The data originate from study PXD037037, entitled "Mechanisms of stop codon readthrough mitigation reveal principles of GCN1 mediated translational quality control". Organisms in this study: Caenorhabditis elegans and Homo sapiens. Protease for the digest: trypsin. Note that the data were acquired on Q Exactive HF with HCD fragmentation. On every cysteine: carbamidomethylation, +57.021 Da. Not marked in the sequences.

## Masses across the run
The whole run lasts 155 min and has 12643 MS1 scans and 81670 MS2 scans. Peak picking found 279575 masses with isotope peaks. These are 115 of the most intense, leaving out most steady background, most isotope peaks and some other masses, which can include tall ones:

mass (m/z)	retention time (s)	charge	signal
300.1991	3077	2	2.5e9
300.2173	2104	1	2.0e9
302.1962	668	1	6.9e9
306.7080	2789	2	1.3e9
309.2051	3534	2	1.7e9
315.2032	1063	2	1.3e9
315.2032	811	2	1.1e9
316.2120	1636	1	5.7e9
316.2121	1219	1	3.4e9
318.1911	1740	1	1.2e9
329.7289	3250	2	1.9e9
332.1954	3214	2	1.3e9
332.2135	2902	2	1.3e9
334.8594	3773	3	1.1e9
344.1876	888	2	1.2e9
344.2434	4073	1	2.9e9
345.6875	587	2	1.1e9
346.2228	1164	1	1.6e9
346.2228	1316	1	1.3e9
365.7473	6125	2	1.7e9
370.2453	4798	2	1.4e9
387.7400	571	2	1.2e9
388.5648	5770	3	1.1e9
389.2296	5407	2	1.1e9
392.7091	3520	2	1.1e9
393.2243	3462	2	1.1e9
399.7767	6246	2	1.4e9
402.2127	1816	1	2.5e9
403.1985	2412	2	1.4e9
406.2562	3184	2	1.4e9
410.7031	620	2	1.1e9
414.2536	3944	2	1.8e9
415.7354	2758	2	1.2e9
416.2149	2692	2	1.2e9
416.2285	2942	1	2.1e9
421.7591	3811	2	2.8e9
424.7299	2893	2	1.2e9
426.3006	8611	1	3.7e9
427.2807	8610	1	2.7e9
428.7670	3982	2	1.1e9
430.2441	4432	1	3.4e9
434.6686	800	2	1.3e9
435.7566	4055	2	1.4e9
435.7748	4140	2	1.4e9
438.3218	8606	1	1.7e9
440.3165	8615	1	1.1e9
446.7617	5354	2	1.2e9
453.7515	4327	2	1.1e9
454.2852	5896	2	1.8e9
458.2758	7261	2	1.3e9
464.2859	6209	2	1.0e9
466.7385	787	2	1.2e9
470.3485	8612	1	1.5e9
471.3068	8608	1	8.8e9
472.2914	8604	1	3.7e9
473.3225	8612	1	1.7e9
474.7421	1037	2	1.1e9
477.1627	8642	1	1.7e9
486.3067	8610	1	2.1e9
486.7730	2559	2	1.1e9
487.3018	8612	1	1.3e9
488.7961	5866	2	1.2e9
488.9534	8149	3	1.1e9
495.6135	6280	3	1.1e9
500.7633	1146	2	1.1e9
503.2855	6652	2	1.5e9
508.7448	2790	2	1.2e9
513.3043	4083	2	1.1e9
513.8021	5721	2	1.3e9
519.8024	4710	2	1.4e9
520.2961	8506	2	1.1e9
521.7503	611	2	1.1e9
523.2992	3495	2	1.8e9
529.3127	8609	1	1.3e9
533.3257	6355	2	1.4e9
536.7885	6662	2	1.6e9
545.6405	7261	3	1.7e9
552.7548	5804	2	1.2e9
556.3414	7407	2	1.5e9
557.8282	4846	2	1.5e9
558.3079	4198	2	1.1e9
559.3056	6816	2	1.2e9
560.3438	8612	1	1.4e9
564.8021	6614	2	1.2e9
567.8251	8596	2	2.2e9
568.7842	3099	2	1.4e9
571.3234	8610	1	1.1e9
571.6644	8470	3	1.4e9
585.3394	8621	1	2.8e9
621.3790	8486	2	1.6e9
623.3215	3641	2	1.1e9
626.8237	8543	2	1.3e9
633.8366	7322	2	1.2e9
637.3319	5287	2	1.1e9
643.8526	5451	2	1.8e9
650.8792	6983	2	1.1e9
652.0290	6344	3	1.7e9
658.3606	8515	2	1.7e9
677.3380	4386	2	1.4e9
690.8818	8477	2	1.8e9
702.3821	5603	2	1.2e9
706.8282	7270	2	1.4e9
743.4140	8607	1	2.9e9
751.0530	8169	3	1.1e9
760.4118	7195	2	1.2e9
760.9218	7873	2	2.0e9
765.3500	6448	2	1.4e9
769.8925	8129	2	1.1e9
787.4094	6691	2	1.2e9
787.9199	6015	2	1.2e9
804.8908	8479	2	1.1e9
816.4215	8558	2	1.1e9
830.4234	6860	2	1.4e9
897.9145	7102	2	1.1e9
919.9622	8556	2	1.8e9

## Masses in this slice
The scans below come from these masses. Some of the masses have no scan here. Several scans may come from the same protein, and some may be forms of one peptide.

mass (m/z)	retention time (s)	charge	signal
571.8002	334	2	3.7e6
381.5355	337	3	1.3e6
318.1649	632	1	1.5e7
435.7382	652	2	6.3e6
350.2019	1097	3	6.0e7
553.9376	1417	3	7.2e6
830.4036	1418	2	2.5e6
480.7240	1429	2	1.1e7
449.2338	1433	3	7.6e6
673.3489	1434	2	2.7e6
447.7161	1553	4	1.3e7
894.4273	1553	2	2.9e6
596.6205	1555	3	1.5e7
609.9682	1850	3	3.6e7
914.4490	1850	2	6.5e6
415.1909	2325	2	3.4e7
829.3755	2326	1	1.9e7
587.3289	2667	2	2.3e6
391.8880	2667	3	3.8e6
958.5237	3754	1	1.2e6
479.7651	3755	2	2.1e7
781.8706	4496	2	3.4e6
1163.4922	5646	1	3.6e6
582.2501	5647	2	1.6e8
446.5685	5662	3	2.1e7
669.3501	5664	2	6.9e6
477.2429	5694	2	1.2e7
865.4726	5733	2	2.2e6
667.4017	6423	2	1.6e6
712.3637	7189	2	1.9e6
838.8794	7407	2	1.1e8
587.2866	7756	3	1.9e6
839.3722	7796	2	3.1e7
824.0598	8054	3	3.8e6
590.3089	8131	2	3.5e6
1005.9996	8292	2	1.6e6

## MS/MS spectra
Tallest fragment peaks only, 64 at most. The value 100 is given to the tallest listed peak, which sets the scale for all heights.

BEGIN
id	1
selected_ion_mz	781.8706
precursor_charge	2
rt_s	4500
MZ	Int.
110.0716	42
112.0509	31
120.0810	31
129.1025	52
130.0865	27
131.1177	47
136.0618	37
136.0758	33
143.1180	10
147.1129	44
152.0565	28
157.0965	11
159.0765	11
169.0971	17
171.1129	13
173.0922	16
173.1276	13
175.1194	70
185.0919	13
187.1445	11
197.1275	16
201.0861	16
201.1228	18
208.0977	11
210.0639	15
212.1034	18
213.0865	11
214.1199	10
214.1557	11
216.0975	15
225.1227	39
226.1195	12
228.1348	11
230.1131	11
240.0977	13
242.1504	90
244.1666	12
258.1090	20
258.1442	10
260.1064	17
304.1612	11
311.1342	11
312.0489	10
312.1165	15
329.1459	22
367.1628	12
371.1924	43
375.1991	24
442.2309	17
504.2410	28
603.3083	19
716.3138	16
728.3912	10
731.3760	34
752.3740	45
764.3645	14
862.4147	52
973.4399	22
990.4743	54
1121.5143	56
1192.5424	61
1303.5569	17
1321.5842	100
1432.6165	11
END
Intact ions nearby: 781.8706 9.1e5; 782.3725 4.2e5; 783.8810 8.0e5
ID: IQEAMQMQVEAER, probability 0.99
Fragment annotation: 173.0922 = internal EA-CO, 175.1194 = y1+, 201.0861 = internal EA, 214.1557 = a2+, 225.1227 = b2-NH3+, 228.1348 = internal QV, 230.1131 = internal QE-CO, 240.0977 = internal QE-H2O, 242.1504 = b2+, 258.1090 = internal QE, 260.1064 = internal MQ, 304.1612 = y2+, 311.1342 = internal QEA-H2O, 329.1459 = internal QEA, 371.1924 = b3+, 375.1991 = y3+, 442.2309 = b4+, 504.2410 = y4+, 603.3083 = y5+, 716.3138 = y12-H2O++, 731.3760 = y6+, 862.4147 = y7+, 973.4399 = y8-NH3+, 990.4743 = y8+, 1121.5143 = y9+, 1192.5424 = y10+, 1303.5569 = y11-H2O+, 1321.5842 = y11+, 1432.6165 = y12-NH3+

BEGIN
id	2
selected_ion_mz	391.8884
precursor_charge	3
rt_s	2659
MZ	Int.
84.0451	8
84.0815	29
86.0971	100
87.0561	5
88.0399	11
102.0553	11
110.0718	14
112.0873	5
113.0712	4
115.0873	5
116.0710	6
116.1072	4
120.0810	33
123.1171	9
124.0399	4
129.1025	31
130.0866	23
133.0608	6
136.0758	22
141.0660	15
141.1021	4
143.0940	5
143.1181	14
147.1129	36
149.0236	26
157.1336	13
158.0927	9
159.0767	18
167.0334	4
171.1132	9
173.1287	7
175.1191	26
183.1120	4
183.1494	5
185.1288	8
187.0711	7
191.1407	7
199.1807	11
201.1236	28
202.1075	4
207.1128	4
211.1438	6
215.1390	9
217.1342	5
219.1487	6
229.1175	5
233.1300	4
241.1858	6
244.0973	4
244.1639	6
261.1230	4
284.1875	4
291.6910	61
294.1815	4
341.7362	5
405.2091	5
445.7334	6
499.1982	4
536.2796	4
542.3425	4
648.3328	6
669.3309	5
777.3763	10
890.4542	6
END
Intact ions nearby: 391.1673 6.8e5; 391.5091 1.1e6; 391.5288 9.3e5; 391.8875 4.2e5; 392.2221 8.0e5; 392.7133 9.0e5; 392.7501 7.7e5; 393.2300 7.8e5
ID: VALLEEERSK, probability 0.99
Fragment annotation: 84.0451 = imm E-H2O, 84.0815 = imm K-NH3, 86.0971 = imm L/I, 102.0553 = imm E, 112.0873 = imm R-NH3, 129.1025 = y1-H2O+, 130.0866 = y1-NH3+, 143.1181 = a2+, 147.1129 = y1+, 171.1132 = b2+, 445.7334 = y7++, 648.3328 = y5+, 777.3763 = y6+, 890.4542 = y7+

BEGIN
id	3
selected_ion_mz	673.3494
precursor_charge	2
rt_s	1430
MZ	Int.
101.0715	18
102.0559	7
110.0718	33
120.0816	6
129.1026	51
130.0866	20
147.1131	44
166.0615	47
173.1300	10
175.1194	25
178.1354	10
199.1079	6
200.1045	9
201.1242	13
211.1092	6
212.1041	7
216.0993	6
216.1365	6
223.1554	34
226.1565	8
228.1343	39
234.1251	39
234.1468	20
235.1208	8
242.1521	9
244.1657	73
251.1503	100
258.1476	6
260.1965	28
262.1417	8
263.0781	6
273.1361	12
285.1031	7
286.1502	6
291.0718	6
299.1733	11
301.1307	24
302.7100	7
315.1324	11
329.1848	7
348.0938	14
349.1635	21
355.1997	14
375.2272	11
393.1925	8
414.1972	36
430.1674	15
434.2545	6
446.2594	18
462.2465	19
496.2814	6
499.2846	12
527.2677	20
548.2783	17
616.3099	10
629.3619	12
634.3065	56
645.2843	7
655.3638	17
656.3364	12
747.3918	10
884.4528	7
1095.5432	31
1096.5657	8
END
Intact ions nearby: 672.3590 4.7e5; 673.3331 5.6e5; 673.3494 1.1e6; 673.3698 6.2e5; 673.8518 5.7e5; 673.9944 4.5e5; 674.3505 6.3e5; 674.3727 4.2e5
ID: LHPNHLPTSDSK, probability 0.99
Fragment annotation: 110.0718 = imm H, 129.1026 = y1-H2O+, 130.0866 = y1-NH3+, 147.1131 = y1+, 216.1365 = y2-H2O+, 223.1554 = a2+, 234.1468 = y2+, 251.1503 = b2+, 349.1635 = internal HPN, 434.2545 = a4+, 462.2465 = b4+, 548.2783 = y10++, 634.3065 = y6+, 747.3918 = y7+, 884.4528 = y8+, 1095.5432 = y10+

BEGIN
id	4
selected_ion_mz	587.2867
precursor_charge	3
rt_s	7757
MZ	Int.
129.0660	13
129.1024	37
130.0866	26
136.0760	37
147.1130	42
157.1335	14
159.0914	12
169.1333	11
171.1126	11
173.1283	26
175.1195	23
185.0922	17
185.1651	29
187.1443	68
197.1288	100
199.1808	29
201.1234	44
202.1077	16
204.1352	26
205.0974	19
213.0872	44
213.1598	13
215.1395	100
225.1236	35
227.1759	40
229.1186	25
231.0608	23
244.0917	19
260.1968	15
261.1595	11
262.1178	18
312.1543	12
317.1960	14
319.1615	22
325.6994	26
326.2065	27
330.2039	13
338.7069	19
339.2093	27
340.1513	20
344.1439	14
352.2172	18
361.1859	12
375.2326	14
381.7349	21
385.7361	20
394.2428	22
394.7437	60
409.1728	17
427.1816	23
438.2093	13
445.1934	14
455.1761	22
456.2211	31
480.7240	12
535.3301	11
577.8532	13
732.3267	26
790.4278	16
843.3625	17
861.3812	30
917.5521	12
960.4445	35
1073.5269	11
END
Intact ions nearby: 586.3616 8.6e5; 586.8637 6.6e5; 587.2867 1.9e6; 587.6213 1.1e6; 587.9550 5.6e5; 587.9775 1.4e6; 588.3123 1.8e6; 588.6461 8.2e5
ID: ELDDLTLVEFEHN[Deamidated]GK, probability 0.99
Fragment annotation: 129.1024 = y1-H2O+, 130.0866 = y1-NH3+, 147.1130 = y1+, 204.1352 = y2+, 215.1395 = a2+, 225.1236 = b2-H2O+, 319.1615 = y3+, 340.1513 = b3-H2O+, 344.1439 = internal LDD, 438.2093 = y4-H2O+, 445.1934 = internal DDLT, 455.1761 = b4-H2O+, 456.2211 = y4+, 480.7240 = y8++, 732.3267 = y6+, 843.3625 = y7-H2O+, 861.3812 = y7+, 960.4445 = y8+, 1073.5269 = y9+

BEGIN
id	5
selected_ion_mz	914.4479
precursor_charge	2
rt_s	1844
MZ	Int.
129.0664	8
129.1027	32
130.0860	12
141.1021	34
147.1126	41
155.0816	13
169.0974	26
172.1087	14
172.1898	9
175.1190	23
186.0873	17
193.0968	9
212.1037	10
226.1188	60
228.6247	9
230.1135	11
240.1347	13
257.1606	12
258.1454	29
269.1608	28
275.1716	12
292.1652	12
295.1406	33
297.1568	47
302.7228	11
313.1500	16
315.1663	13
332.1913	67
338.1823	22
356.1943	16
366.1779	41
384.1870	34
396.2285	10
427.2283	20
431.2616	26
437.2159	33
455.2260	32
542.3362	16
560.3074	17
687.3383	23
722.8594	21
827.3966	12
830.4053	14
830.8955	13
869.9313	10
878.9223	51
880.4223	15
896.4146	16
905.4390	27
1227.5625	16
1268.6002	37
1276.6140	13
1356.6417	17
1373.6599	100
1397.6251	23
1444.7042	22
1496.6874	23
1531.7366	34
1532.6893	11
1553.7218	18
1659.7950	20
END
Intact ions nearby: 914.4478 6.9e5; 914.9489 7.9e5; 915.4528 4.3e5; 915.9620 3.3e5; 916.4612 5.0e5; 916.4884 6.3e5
ID: APGASAPAASRSEDEVGQK, probability 0.99
Fragment annotation: 129.0664 = internal GA, 129.1027 = y1-H2O+, 130.0860 = y1-NH3+, 141.1021 = a2+, 147.1126 = y1+, 155.0816 = internal PG, 169.0974 = b2+, 186.0873 = internal GQ, 212.1037 = internal ASA-H2O, 226.1188 = b3+, 230.1135 = internal ASA, 240.1347 = internal APA, 257.1606 = y2-H2O+, 258.1454 = y2-NH3+, 269.1608 = a4+, 275.1716 = y2+, 297.1568 = b4+, 313.1500 = internal PGAS, 315.1663 = y3-NH3+, 332.1913 = y3+, 356.1943 = a5+, 366.1779 = b5-H2O+, 384.1870 = b5+, 427.2283 = a6+, 431.2616 = y4+, 437.2159 = b6-H2O+, 455.2260 = b6+, 560.3074 = y5+, 687.3383 = y13++, 722.8594 = y14++, 830.4053 = y17++, 869.9313 = y18-H2O++, 878.9223 = y18++, 905.4390 = precursor-H2O++, 1268.6002 = b14+, 1276.6140 = y12+, 1356.6417 = y13-NH3+, 1373.6599 = y13+, 1397.6251 = b15+, 1444.7042 = y14+, 1496.6874 = b16+, 1531.7366 = y15+, 1553.7218 = b17+, 1659.7950 = y17+

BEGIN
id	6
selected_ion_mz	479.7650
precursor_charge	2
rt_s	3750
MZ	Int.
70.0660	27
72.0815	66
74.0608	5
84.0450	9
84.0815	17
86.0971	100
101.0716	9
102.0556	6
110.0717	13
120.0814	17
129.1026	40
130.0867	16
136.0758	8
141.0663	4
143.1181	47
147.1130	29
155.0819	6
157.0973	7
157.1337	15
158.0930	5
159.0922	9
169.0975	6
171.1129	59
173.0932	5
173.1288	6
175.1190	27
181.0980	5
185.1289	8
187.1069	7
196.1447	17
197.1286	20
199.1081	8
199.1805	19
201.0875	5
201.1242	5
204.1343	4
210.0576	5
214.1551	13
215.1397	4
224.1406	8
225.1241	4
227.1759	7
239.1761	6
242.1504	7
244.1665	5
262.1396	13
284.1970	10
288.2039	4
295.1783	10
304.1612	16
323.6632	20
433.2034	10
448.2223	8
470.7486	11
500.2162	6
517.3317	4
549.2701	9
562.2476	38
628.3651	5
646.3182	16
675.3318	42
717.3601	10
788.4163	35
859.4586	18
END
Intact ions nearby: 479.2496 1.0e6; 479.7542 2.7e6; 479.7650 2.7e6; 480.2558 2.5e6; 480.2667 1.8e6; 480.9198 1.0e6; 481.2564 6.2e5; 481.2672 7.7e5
Relative to scan 2, the neutral mass is about 215.13 Da lighter. Shared peaks include that scan's b2+. Shifted by that mass: scan 2's y5+ to 433.2034 (y3+ here), y6+ to 562.2476 (y4+ here), y7+ to 675.3318 (y5+ here).
ID: VALLEEER, probability 0.99
Fragment annotation: 72.0815 = imm V, 84.0450 = imm E-H2O, 86.0971 = imm L/I, 102.0556 = imm E, 143.1181 = a2+, 157.1337 = internal AL-CO, 158.0930 = y1-NH3+, 171.1129 = b2+, 175.1190 = y1+, 185.1289 = internal AL, 199.1805 = internal LL-CO, 227.1759 = internal LL, 284.1970 = b3+, 304.1612 = y2+, 433.2034 = y3+, 562.2476 = y4+, 675.3318 = y5+, 788.4163 = y6+, 859.4586 = y7+
Likely also present: QLAPTWDK (2+), giving 147.1130 = y1+, 242.1504 = b2+, 262.1396 = y2+, 448.2223 = y3+, 549.2701 = y4+, 646.3182 = y5+, 717.3601 = y6+

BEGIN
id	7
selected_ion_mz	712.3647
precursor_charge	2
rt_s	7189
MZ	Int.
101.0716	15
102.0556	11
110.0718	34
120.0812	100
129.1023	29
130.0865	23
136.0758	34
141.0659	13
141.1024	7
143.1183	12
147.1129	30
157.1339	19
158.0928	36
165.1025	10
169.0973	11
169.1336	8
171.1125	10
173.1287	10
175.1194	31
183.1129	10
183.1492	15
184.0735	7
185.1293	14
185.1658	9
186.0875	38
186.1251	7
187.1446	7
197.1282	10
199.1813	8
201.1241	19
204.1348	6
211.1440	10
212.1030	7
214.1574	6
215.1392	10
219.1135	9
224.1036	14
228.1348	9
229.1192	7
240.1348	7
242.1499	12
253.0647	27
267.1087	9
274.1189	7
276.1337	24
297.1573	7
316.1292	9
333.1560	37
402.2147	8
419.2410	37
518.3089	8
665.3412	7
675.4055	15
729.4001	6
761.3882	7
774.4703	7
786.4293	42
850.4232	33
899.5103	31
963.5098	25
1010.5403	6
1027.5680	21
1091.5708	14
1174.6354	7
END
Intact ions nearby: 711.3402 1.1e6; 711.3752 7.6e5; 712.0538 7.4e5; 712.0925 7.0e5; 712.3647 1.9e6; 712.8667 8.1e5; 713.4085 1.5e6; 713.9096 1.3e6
ID: NAFQLGQM[Oxidation]VPFR, probability 0.99
Fragment annotation: 101.0716 = imm Q, 120.0812 = imm F, 158.0928 = a2+, 175.1194 = y1+, 186.0875 = b2+, 316.1292 = b3-NH3+, 333.1560 = b3+, 402.2147 = y3-NH3+, 419.2410 = y3+, 518.3089 = y4+, 665.3412 = y5+, 729.4001 = y6-CH4SO+, 786.4293 = y7-CH4SO+, 850.4232 = y7+, 899.5103 = y8-CH4SO+, 963.5098 = y8+, 1027.5680 = y9-CH4SO+, 1091.5708 = y9+, 1174.6354 = y10-CH4SO+

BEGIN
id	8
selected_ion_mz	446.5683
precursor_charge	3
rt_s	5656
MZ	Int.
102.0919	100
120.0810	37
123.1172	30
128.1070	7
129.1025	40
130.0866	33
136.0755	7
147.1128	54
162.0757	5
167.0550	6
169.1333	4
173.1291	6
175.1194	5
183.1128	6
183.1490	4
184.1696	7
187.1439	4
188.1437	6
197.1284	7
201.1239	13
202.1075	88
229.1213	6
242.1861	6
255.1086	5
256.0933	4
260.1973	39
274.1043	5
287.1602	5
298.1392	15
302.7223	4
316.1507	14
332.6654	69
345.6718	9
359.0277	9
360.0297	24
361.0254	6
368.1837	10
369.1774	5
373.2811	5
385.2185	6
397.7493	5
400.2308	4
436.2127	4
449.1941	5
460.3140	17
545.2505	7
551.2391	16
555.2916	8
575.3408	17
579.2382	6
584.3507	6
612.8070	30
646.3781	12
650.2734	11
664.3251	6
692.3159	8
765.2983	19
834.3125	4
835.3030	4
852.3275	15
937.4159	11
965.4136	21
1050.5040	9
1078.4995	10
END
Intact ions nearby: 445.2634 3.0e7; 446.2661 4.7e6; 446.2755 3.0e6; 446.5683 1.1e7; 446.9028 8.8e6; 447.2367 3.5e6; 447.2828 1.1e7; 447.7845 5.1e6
ID: IDRCFADSLLK, probability 0.99
Fragment annotation: 120.0810 = imm F, 129.1025 = y1-H2O+, 130.0866 = y1-NH3+, 147.1128 = y1+, 187.1439 = y3++, 201.1239 = a2+, 229.1213 = b2+, 242.1861 = y2-H2O+, 256.0933 = internal ADS-H2O, 260.1973 = y2+, 274.1043 = internal ADS, 298.1392 = internal DSL-H2O, 316.1507 = internal DSL, 373.2811 = y3+, 385.2185 = b3+, 460.3140 = y4+, 545.2505 = b4+, 555.2916 = y9++, 575.3408 = y5+, 579.2382 = internal DRCF, 612.8070 = y10++, 646.3781 = y6+, 664.3251 = a5+, 692.3159 = b5+, 937.4159 = a8+, 965.4136 = b8+, 1050.5040 = a9+, 1078.4995 = b9+

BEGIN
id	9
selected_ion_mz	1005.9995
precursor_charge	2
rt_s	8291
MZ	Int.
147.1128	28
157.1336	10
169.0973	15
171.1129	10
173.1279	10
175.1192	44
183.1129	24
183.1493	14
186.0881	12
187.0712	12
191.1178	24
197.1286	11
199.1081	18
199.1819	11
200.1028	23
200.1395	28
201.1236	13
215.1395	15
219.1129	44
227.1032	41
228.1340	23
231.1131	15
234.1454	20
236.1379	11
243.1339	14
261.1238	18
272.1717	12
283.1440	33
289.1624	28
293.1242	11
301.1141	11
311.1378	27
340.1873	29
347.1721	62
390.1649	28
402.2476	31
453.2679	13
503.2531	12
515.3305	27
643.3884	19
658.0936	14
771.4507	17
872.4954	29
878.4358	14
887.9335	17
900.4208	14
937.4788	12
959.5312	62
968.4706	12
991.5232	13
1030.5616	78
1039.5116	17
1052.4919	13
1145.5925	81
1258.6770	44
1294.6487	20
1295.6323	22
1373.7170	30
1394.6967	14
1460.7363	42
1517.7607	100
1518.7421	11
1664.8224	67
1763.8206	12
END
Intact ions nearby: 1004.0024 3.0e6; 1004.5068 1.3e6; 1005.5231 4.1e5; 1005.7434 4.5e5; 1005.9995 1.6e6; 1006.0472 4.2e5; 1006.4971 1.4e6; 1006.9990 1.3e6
ID: unidentified

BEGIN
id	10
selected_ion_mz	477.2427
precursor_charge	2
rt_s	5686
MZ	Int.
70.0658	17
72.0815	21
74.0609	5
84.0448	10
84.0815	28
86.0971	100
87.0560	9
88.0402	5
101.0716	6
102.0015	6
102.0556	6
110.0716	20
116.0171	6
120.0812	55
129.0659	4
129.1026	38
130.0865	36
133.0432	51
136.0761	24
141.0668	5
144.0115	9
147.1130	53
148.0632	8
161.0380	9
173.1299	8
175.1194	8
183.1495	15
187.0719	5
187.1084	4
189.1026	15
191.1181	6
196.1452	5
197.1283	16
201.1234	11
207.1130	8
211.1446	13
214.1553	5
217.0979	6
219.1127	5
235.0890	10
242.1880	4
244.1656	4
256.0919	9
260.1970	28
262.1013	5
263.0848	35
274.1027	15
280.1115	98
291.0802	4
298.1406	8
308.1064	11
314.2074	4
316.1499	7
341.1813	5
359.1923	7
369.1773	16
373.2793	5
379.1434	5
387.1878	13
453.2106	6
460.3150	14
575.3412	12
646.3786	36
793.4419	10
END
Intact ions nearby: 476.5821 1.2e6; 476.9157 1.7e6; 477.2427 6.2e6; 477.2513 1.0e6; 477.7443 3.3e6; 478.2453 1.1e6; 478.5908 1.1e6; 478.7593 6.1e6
Compared with scan 8, the neutral mass is about 384.21 Da lighter. Recurring here: scan 8's y1+, y2+, y3+, y4+, y5+ and y6+. Shifted by that mass: that scan's b5+ to 308.1064 (b2+ here).
ID: CFADSLLK, probability 0.99
Fragment annotation: 84.0815 = imm K-NH3, 86.0971 = imm L/I, 88.0402 = imm D, 120.0812 = imm F, 129.1026 = y1-H2O+, 130.0865 = y1-NH3+, 133.0432 = a1+, 147.1130 = y1+, 173.1299 = internal SL-CO, 187.0719 = internal AD, 191.1181 = internal FA-CO, 201.1234 = internal SL, 219.1127 = internal FA, 242.1880 = y2-H2O+, 256.0919 = internal ADS-H2O, 260.1970 = y2+, 274.1027 = internal ADS, 280.1115 = a2+, 298.1406 = internal DSL-H2O, 308.1064 = b2+, 314.2074 = internal SLL, 316.1499 = internal DSL, 373.2793 = y3+, 379.1434 = b3+, 387.1878 = internal ADSL, 460.3150 = y4+, 575.3412 = y5+, 646.3786 = y6+, 793.4419 = y7+

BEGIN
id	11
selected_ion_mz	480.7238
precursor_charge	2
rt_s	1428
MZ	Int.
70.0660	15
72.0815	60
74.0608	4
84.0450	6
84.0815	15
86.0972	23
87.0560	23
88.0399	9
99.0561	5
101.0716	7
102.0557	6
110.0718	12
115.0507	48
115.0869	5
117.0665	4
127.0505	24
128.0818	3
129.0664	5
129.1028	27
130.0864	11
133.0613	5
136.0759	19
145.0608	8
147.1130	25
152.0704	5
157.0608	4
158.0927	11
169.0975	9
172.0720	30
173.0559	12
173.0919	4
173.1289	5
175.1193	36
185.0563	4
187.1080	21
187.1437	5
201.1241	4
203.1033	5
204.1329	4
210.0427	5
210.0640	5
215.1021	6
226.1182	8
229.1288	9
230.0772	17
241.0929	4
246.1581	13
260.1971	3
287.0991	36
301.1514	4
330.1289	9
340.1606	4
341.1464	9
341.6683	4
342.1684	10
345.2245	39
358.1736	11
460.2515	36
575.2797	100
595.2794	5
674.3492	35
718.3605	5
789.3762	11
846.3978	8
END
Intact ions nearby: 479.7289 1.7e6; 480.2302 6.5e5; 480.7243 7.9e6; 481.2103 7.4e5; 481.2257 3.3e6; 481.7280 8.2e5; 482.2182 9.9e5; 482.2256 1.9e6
ID: GGGDVDDVAR, probability 0.99
Fragment annotation: 72.0815 = imm V, 87.0560 = a2+, 88.0399 = imm D, 115.0507 = b2+, 145.0608 = internal GD-CO, 158.0927 = y1-NH3+, 172.0720 = b3+, 173.0559 = internal GD, 175.1193 = y1+, 187.1080 = internal DV-CO, 215.1021 = internal DV, 229.1288 = y2-NH3+, 230.0772 = internal GGD, 246.1581 = y2+, 287.0991 = b4+, 330.1289 = internal DVD, 345.2245 = y3+, 460.2515 = y4+, 575.2797 = y5+, 674.3492 = y6+, 789.3762 = y7+, 846.3978 = y8+

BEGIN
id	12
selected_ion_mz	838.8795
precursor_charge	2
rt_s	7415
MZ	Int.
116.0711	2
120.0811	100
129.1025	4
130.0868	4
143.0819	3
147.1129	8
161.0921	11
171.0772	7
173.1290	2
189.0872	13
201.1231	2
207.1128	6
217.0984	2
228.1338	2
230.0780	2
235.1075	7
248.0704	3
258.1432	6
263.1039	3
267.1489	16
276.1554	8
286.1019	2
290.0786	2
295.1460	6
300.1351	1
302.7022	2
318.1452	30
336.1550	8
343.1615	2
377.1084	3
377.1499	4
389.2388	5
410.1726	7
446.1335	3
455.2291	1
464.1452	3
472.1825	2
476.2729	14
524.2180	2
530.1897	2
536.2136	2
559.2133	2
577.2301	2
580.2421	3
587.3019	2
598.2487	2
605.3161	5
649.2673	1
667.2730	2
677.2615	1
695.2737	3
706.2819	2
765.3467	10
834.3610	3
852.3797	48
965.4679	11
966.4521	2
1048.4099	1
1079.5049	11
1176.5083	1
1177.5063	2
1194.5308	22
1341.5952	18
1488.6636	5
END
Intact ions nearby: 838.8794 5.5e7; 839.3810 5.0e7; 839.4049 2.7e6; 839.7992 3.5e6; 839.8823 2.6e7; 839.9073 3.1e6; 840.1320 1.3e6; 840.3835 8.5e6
ID: TSFFDNISCESLEK, probability 0.99
Fragment annotation: 120.0811 = imm F, 129.1025 = y1-H2O+, 130.0868 = y1-NH3+, 147.1129 = y1+, 161.0921 = a2+, 171.0772 = b2-H2O+, 173.1290 = internal IS-CO, 189.0872 = b2+, 201.1231 = internal IS, 207.1128 = internal SF-CO, 217.0984 = internal SF-H2O, 228.1338 = internal NI, 230.0780 = internal DN, 235.1075 = internal SF, 248.0704 = internal SC, 258.1432 = y2-H2O+, 263.1039 = internal FD, 267.1489 = internal FF-CO, 276.1554 = y2+, 290.0786 = internal CE, 295.1460 = internal FF, 318.1452 = b3-H2O+, 336.1550 = b3+, 343.1615 = internal DNI, 389.2388 = y3+, 410.1726 = internal FFD, 464.1452 = internal SCES, 476.2729 = y4+, 524.2180 = internal FFDN, 580.2421 = b5-H2O+, 587.3019 = y5-H2O+, 598.2487 = b5+, 605.3161 = y5+, 695.2737 = b6-NH3+, 765.3467 = y6+, 834.3610 = y7-H2O+, 852.3797 = y7+, 965.4679 = y8+, 1079.5049 = y9+, 1176.5083 = y10-H2O+, 1177.5063 = y10-NH3+, 1194.5308 = y10+, 1341.5952 = y11+, 1488.6636 = y12+

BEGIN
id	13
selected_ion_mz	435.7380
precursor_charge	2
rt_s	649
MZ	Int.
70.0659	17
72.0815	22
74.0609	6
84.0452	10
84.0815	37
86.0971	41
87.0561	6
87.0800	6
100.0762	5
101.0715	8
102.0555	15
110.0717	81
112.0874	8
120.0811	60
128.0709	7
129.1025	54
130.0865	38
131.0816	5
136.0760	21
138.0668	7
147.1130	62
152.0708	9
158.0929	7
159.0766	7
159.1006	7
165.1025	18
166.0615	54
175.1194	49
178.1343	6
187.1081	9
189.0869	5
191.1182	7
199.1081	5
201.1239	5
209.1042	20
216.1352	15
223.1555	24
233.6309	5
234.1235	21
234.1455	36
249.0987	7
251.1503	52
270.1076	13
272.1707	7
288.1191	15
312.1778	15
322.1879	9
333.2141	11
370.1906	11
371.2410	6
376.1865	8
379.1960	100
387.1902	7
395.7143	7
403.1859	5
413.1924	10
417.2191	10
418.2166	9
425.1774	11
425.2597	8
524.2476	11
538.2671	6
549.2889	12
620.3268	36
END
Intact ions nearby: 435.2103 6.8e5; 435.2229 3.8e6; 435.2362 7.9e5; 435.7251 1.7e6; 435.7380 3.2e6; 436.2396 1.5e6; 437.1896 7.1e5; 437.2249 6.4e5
ID: IHASEVSK, probability 0.99
Fragment annotation: 72.0815 = imm V, 84.0452 = imm E-H2O, 84.0815 = imm K-NH3, 86.0971 = imm L/I, 102.0555 = imm E, 110.0717 = imm H, 129.1025 = y1-H2O+, 130.0865 = y1-NH3+, 131.0816 = internal AS-CO, 147.1130 = y1+, 159.0766 = internal AS, 187.1081 = internal VS, 209.1042 = internal HA, 216.1352 = y2-H2O+, 223.1555 = a2+, 234.1455 = y2+, 251.1503 = b2+, 270.1076 = internal ASE-H2O, 288.1191 = internal ASE, 322.1879 = b3+, 333.2141 = y3+, 370.1906 = y7-H2O++, 379.1960 = y7++, 387.1902 = internal ASEV, 403.1859 = internal SEVS, 425.1774 = internal HASE, 538.2671 = b5+, 549.2889 = y5+, 620.3268 = y6+

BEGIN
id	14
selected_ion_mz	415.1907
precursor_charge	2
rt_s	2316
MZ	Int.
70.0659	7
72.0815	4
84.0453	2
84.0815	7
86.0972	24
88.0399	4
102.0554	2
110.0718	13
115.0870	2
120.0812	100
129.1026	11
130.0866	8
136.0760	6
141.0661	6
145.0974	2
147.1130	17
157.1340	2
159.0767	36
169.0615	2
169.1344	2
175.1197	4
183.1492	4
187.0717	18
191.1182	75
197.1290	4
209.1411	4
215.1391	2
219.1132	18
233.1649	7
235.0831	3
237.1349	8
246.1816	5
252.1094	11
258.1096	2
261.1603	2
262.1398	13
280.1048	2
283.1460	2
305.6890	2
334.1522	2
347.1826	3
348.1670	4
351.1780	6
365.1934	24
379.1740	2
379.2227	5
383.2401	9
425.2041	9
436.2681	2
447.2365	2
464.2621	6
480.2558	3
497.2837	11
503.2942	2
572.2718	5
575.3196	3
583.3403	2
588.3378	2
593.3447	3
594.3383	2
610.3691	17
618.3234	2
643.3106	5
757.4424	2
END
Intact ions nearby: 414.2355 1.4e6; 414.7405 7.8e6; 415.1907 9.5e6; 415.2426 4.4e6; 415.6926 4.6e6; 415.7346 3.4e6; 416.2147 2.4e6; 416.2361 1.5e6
ID: DAAFYDK, probability 0.98
Fragment annotation: 84.0815 = imm K-NH3, 88.0399 = a1+, 120.0812 = imm F, 129.1026 = y1-H2O+, 130.0866 = y1-NH3+, 136.0760 = imm Y, 147.1130 = y1+, 159.0767 = a2+, 169.0615 = b2-H2O+, 187.0717 = b2+, 258.1096 = b3+, 262.1398 = y2+, 425.2041 = y3+, 572.2718 = y4+, 643.3106 = y5+

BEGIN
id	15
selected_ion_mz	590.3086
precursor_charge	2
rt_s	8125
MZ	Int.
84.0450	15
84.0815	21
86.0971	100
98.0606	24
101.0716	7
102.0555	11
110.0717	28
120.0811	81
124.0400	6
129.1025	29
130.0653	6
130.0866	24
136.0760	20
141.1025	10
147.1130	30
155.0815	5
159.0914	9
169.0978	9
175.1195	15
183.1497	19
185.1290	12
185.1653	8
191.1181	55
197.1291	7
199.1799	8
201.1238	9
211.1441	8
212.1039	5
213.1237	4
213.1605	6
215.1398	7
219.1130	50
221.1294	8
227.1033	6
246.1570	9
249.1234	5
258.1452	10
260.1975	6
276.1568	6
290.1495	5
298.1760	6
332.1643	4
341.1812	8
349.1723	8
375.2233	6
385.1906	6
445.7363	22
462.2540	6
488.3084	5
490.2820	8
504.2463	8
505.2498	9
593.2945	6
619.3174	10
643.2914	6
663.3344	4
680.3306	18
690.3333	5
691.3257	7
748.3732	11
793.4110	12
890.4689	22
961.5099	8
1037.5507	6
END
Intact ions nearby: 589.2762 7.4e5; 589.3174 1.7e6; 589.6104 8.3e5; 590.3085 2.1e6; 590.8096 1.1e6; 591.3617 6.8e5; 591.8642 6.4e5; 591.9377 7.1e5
ID: AFAPLSMLSDK, probability 0.99
Fragment annotation: 84.0815 = imm K-NH3, 86.0971 = imm L/I, 120.0811 = imm F, 129.1025 = y1-H2O+, 130.0866 = y1-NH3+, 141.1025 = internal AP-CO, 147.1130 = y1+, 169.0978 = internal AP, 183.1497 = internal PL-CO, 191.1181 = a2+, 201.1238 = internal LS, 211.1441 = internal PL, 219.1130 = b2+, 290.1495 = b3+, 298.1760 = internal PLS, 332.1643 = internal LSM, 349.1723 = y3+, 445.7363 = y8++, 462.2540 = y4+, 593.2945 = y5+, 680.3306 = y6+, 793.4110 = y7+, 890.4689 = y8+, 961.5099 = y9+

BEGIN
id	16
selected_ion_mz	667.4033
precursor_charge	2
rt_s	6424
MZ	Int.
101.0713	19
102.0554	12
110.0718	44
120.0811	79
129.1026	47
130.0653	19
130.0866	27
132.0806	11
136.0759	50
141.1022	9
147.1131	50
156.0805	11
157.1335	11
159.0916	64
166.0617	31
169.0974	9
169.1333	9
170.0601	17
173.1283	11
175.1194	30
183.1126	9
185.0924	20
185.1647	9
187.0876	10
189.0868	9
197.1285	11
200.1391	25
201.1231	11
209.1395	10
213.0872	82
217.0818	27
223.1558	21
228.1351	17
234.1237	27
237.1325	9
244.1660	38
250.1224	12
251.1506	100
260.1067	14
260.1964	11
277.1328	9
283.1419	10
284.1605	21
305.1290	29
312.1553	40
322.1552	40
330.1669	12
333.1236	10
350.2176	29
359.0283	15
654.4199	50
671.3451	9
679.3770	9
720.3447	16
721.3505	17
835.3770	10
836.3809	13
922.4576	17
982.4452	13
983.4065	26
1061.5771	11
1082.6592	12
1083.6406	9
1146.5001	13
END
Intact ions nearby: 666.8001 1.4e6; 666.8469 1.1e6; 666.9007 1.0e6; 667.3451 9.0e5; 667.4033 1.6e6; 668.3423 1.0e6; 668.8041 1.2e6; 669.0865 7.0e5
ID: LHVSELPPSLLK with an M+1 precursor, probability 0.65
Fragment annotation: 102.0554 = imm E, 110.0718 = imm H, 129.1026 = y1-H2O+, 130.0866 = y1-NH3+, 147.1131 = y1+, 223.1558 = a2+, 251.1506 = b2+, 260.1964 = y2+, 312.1553 = internal SEL-H2O, 330.1669 = internal SEL, 350.2176 = b3+, 654.4199 = y6+, 679.3770 = b6+, 1082.6592 = y10+

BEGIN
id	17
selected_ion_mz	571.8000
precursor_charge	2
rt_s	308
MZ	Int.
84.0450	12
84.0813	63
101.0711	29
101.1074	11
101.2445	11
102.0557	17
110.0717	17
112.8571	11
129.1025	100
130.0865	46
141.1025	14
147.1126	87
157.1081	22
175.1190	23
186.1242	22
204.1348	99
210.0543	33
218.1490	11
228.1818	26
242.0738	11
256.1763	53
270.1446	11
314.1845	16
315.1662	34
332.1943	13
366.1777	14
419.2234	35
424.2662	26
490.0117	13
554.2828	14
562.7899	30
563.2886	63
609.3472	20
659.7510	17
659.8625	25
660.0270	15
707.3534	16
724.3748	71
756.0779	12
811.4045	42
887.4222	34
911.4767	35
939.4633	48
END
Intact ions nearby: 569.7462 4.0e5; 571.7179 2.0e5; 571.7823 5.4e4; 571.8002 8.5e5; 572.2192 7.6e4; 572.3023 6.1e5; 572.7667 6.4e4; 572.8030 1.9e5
ID: RVPAGQDSQGK, probability 0.99
Fragment annotation: 84.0450 = imm Q-NH3, 84.0813 = imm K-NH3, 101.0711 = imm Q, 101.1074 = imm K, 129.1025 = y1-H2O+, 130.0865 = y1-NH3+, 147.1126 = y1+, 186.1242 = y2-H2O+, 204.1348 = y2+, 228.1818 = a2+, 256.1763 = b2+, 314.1845 = y3-H2O+, 315.1662 = y3-NH3+, 332.1943 = y3+, 419.2234 = y4+, 424.2662 = b4+, 562.7899 = precursor-H2O++, 563.2886 = precursor-NH3++, 609.3472 = b6+, 707.3534 = b7-NH3+, 724.3748 = b7+, 811.4045 = b8+, 887.4222 = y9+, 939.4633 = b9+

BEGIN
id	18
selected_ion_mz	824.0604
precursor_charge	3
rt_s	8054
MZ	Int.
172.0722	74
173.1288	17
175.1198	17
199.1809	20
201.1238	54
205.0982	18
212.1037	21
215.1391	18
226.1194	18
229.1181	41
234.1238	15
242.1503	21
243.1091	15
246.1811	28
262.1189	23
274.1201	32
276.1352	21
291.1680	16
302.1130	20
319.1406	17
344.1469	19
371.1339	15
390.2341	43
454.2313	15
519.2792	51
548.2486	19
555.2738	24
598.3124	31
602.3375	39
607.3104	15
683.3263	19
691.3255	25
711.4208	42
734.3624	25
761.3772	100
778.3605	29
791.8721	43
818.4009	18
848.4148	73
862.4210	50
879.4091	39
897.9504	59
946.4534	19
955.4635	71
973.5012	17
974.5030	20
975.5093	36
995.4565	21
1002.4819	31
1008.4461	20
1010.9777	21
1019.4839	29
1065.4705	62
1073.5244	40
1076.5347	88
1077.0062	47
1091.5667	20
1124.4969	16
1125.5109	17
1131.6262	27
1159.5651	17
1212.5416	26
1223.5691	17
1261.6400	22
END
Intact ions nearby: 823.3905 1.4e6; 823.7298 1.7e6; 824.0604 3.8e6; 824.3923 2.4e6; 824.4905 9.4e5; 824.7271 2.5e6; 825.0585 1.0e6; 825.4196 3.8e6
ID: GNFNQDVIDRVFGETSGDEGSVK, probability 0.99
Fragment annotation: 172.0722 = b2+, 246.1811 = y2+, 302.1130 = b3-NH3+, 319.1406 = b3+, 390.2341 = y4+, 519.2792 = y5+, 691.3255 = y7+, 734.3624 = y14++, 778.3605 = y8+, 791.8721 = y15++, 848.4148 = y16++, 879.4091 = y9+, 897.9504 = y17++, 946.4534 = y18-H2O++, 955.4635 = y18++, 1008.4461 = y10+, 1010.9777 = y19-NH3++, 1019.4839 = y19++, 1065.4705 = y11+, 1212.5416 = y12+

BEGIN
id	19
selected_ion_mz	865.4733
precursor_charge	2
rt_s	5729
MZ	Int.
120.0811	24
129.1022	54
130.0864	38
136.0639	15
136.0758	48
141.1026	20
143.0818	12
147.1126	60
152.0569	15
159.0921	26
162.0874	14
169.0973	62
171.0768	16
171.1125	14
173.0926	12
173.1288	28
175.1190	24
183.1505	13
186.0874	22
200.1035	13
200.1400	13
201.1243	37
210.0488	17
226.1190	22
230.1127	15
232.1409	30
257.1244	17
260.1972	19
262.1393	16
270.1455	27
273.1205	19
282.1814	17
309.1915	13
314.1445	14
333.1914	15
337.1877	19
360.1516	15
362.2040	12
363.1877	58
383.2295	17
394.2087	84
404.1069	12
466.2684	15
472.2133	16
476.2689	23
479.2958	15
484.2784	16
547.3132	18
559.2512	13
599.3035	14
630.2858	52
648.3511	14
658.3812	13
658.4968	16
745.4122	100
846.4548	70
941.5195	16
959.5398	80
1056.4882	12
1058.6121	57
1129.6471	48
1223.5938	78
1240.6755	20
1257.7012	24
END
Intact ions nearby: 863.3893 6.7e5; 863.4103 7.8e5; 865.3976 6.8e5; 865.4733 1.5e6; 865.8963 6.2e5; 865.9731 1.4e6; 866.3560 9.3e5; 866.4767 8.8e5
ID: LSSGQQAVLTPTAITDK, probability 0.99
Fragment annotation: 129.1022 = y1-H2O+, 130.0864 = y1-NH3+, 147.1126 = y1+, 171.1125 = internal AV, 173.0926 = internal TA, 173.1288 = a2+, 186.0874 = internal GQ, 200.1035 = internal QA, 201.1243 = b2+, 257.1244 = internal QQ, 262.1393 = y2+, 270.1455 = b3-H2O+, 273.1205 = internal SGQ, 314.1445 = internal GQQ, 360.1516 = internal SSGQ, 363.1877 = y3+, 383.2295 = internal PTAI, 476.2689 = y4+, 484.2784 = internal PTAIT, 547.3132 = y5+, 599.3035 = internal PTAITD, 648.3511 = y6+, 745.4122 = y7+, 846.4548 = y8+, 941.5195 = y9-H2O+, 959.5398 = y9+, 1058.6121 = y10+, 1129.6471 = y11+, 1240.6755 = y12-NH3+, 1257.7012 = y12+

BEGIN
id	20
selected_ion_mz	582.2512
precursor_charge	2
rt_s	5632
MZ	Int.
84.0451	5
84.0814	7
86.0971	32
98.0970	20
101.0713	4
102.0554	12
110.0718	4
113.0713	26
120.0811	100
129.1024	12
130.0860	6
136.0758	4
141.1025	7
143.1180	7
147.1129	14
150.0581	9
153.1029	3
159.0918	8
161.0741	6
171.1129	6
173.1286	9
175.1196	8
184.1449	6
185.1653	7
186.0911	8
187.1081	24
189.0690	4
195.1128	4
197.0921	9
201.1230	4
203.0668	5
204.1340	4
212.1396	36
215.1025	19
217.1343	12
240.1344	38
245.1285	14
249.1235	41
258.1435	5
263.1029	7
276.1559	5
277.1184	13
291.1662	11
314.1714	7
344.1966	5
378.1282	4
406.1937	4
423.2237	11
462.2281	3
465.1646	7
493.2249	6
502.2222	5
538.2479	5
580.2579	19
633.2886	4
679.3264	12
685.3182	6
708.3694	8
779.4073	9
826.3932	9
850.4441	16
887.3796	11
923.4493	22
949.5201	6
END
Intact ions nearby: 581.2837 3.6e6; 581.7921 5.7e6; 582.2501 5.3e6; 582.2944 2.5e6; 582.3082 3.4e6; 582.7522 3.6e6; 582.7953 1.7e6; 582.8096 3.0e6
ID: FESDFDFEK, probability 0.99
Fragment annotation: 84.0451 = imm E-H2O, 84.0814 = imm K-NH3, 102.0554 = imm E, 120.0811 = imm F, 129.1024 = y1-H2O+, 130.0860 = y1-NH3+, 147.1129 = y1+, 249.1235 = a2+, 258.1435 = y2-H2O+, 276.1559 = y2+, 277.1184 = b2+, 378.1282 = internal DFD, 406.1937 = y3-NH3+, 423.2237 = y3+, 465.1646 = internal SDFD, 538.2479 = y4+, 685.3182 = y5+, 887.3796 = y7+
Likely also present: DVVAASAFVER (2+), giving 175.1196 = y1+, 215.1025 = b2+, 314.1714 = b3+, 708.3694 = y6+, 779.4073 = y7+, 850.4441 = y8+

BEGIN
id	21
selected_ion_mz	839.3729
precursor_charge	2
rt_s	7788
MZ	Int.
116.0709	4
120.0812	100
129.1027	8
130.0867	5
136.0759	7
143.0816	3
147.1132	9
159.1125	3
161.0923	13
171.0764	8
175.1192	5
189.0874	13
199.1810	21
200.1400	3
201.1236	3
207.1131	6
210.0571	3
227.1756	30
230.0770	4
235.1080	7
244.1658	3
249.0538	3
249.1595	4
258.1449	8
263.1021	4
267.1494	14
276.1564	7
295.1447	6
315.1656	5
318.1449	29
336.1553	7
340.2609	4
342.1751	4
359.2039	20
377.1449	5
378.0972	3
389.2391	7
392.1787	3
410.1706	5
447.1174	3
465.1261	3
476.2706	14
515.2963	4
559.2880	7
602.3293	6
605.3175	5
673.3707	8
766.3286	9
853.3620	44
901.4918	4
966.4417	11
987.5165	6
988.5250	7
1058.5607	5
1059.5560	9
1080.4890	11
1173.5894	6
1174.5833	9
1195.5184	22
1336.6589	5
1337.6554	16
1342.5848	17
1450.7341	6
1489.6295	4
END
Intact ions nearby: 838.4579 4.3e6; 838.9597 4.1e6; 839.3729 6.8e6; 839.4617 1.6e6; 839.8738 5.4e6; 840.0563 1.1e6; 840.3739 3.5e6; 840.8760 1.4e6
ID: no confident match

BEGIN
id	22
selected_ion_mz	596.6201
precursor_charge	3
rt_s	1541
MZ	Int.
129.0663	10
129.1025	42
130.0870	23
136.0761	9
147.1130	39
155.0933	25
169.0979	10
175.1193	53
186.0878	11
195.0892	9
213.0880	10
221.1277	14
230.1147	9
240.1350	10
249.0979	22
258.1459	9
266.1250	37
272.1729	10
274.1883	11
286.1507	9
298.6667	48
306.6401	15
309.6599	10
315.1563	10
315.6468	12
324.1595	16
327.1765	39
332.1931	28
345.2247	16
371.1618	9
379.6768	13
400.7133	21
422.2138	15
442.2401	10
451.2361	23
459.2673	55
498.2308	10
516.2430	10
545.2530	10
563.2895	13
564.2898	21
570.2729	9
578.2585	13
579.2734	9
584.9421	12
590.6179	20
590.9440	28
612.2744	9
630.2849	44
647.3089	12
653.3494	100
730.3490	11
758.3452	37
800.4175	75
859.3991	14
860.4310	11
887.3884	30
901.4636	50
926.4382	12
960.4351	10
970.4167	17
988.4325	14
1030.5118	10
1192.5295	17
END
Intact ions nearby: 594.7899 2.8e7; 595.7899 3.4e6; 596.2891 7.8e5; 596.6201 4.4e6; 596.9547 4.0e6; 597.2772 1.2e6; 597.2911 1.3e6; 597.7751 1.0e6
ID: ERETNQETFGHNAVR, probability 0.99
Fragment annotation: 175.1193 = y1+, 186.0878 = internal NA, 195.0892 = internal GH, 274.1883 = y2+, 286.1507 = b2+, 298.6667 = y5++, 306.6401 = b5-H2O++, 315.6468 = b5++, 327.1765 = y6++, 345.2247 = y3+, 371.1618 = b6-NH3++, 379.6768 = b6++, 400.7133 = y7++, 422.2138 = internal HNAV, 442.2401 = y4-NH3+, 451.2361 = y8++, 459.2673 = y4+, 498.2308 = b4-H2O+, 516.2430 = b4+, 590.6179 = precursor-H2O+++, 590.9440 = precursor-NH3+++, 612.2744 = b5-H2O+, 630.2849 = b5+, 653.3494 = y6+, 730.3490 = a6+, 758.3452 = b6+, 800.4175 = y7+, 887.3884 = b7+, 901.4636 = y8+, 960.4351 = a8+, 970.4167 = b8-H2O+, 988.4325 = b8+, 1030.5118 = y9+, 1192.5295 = b10+

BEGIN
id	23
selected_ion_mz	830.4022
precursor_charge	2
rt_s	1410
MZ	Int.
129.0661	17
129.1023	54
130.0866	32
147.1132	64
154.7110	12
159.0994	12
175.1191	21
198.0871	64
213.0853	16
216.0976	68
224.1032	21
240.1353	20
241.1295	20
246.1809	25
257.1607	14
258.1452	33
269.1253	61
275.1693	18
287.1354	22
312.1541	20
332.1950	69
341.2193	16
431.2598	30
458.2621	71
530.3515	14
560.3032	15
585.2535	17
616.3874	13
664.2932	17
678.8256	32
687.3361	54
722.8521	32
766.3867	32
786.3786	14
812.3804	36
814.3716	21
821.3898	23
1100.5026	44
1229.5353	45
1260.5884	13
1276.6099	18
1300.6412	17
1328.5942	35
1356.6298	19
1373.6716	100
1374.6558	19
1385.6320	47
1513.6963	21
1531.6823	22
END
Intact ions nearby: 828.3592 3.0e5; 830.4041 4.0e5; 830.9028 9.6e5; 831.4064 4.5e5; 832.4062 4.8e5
Relative to scan 5, the neutral mass is about 168.09 Da lighter. Recurring here: scan 5's y2+, y3+, y4+, y5+, y12+, y13+, y13++ and y14++. Moved by the same mass: that scan's b4+ to 129.0661 (b2+ here), b5+ to 216.0976 (b3+ here), b6+ to 287.1354 (b4+ here), b14+ to 1100.5026 (b12+ here), b15+ to 1229.5353 (b13+ here).
ID: GASAPAASRSEDEVGQK, probability 0.99
Fragment annotation: 129.0661 = b2+, 129.1023 = y1-H2O+, 130.0866 = y1-NH3+, 147.1132 = y1+, 198.0871 = b3-H2O+, 216.0976 = b3+, 240.1353 = internal APA, 257.1607 = y2-H2O+, 258.1452 = y2-NH3+, 269.1253 = b4-H2O+, 275.1693 = y2+, 287.1354 = b4+, 332.1950 = y3+, 431.2598 = y4+, 560.3032 = y5+, 678.8256 = y13-NH3++, 687.3361 = y13++, 722.8521 = y14++, 821.3898 = precursor-H2O++, 1100.5026 = b12+, 1229.5353 = b13+, 1276.6099 = y12+, 1328.5942 = b14+, 1356.6298 = y13-NH3+, 1373.6716 = y13+, 1385.6320 = b15+, 1513.6963 = b16+

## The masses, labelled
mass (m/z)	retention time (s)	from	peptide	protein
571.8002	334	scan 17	RVPAGQDSQGK	F54A3.5
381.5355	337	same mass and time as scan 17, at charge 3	RVPAGQDSQGK	F54A3.5
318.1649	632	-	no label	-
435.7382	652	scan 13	IHASEVSK	let-716
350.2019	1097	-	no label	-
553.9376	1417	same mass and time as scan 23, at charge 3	GASAPAASRSEDEVGQK	F54A3.5
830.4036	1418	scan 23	GASAPAASRSEDEVGQK	F54A3.5
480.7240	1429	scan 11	GGGDVDDVAR	let-716
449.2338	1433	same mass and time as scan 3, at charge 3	LHPNHLPTSDSK	let-716
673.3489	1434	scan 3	LHPNHLPTSDSK	let-716
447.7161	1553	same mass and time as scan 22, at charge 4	ERETNQETFGHNAVR	car-1
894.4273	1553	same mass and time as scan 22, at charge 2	ERETNQETFGHNAVR	car-1
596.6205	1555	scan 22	ERETNQETFGHNAVR	car-1
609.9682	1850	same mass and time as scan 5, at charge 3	APGASAPAASRSEDEVGQK	F54A3.5
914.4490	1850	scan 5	APGASAPAASRSEDEVGQK	F54A3.5
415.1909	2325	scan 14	DAAFYDK	car-1
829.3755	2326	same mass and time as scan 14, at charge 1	DAAFYDK	car-1
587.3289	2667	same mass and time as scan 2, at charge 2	VALLEEERSK	let-716
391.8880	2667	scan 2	VALLEEERSK	let-716
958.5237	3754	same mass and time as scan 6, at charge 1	VALLEEER	let-716
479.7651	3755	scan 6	VALLEEER	let-716
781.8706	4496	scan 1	IQEAMQMQVEAER	stl-1
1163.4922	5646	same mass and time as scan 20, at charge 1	FESDFDFEK	car-1
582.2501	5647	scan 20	FESDFDFEK	car-1
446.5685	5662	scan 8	IDRCFADSLLK	F54A3.5
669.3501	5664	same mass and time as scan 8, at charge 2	IDRCFADSLLK	F54A3.5
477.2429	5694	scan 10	CFADSLLK	F54A3.5
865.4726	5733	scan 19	LSSGQQAVLTPTAITDK	let-716
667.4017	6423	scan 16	LHVSELPPSLLK with an M+1 precursor (uncertain)	let-716, if the peptide is right
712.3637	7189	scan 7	NAFQLGQM[Oxidation]VPFR	let-716
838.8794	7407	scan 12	TSFFDNISCESLEK	car-1
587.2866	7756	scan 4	ELDDLTLVEFEHN[Deamidated]GK	let-716
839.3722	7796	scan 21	no label	-
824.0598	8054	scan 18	GNFNQDVIDRVFGETSGDEGSVK	algn-13
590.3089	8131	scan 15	AFAPLSMLSDK	let-716
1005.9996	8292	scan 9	no label	-

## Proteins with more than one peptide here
- Scans 2, 3, 4, 6, 7, 11, 13, 15 and 19: 9 peptides of rRNA biogenesis protein RRP5 (let-716, Q18038). These scans cover residues 99-106, 121-132, 454-464, 829-843, 918-929, 954-963, 1213-1229 and 1379-1388 of its 1743 residues. Scan 16 may belong here too.
- Scans 5, 8, 10, 17 and 23: 5 peptides of MICOS complex subunit Mic10 (F54A3.5, Q9N4K0). These scans cover residues 2-31 and 83-93 of its 105 residues.
- Scans 12, 14, 20 and 22: 4 peptides of Protein LSM14 homolog car-1 (car-1, Q9XW17). These scans cover residues 186-194, 225-231, 233-246 and 259-273 of its 340 residues.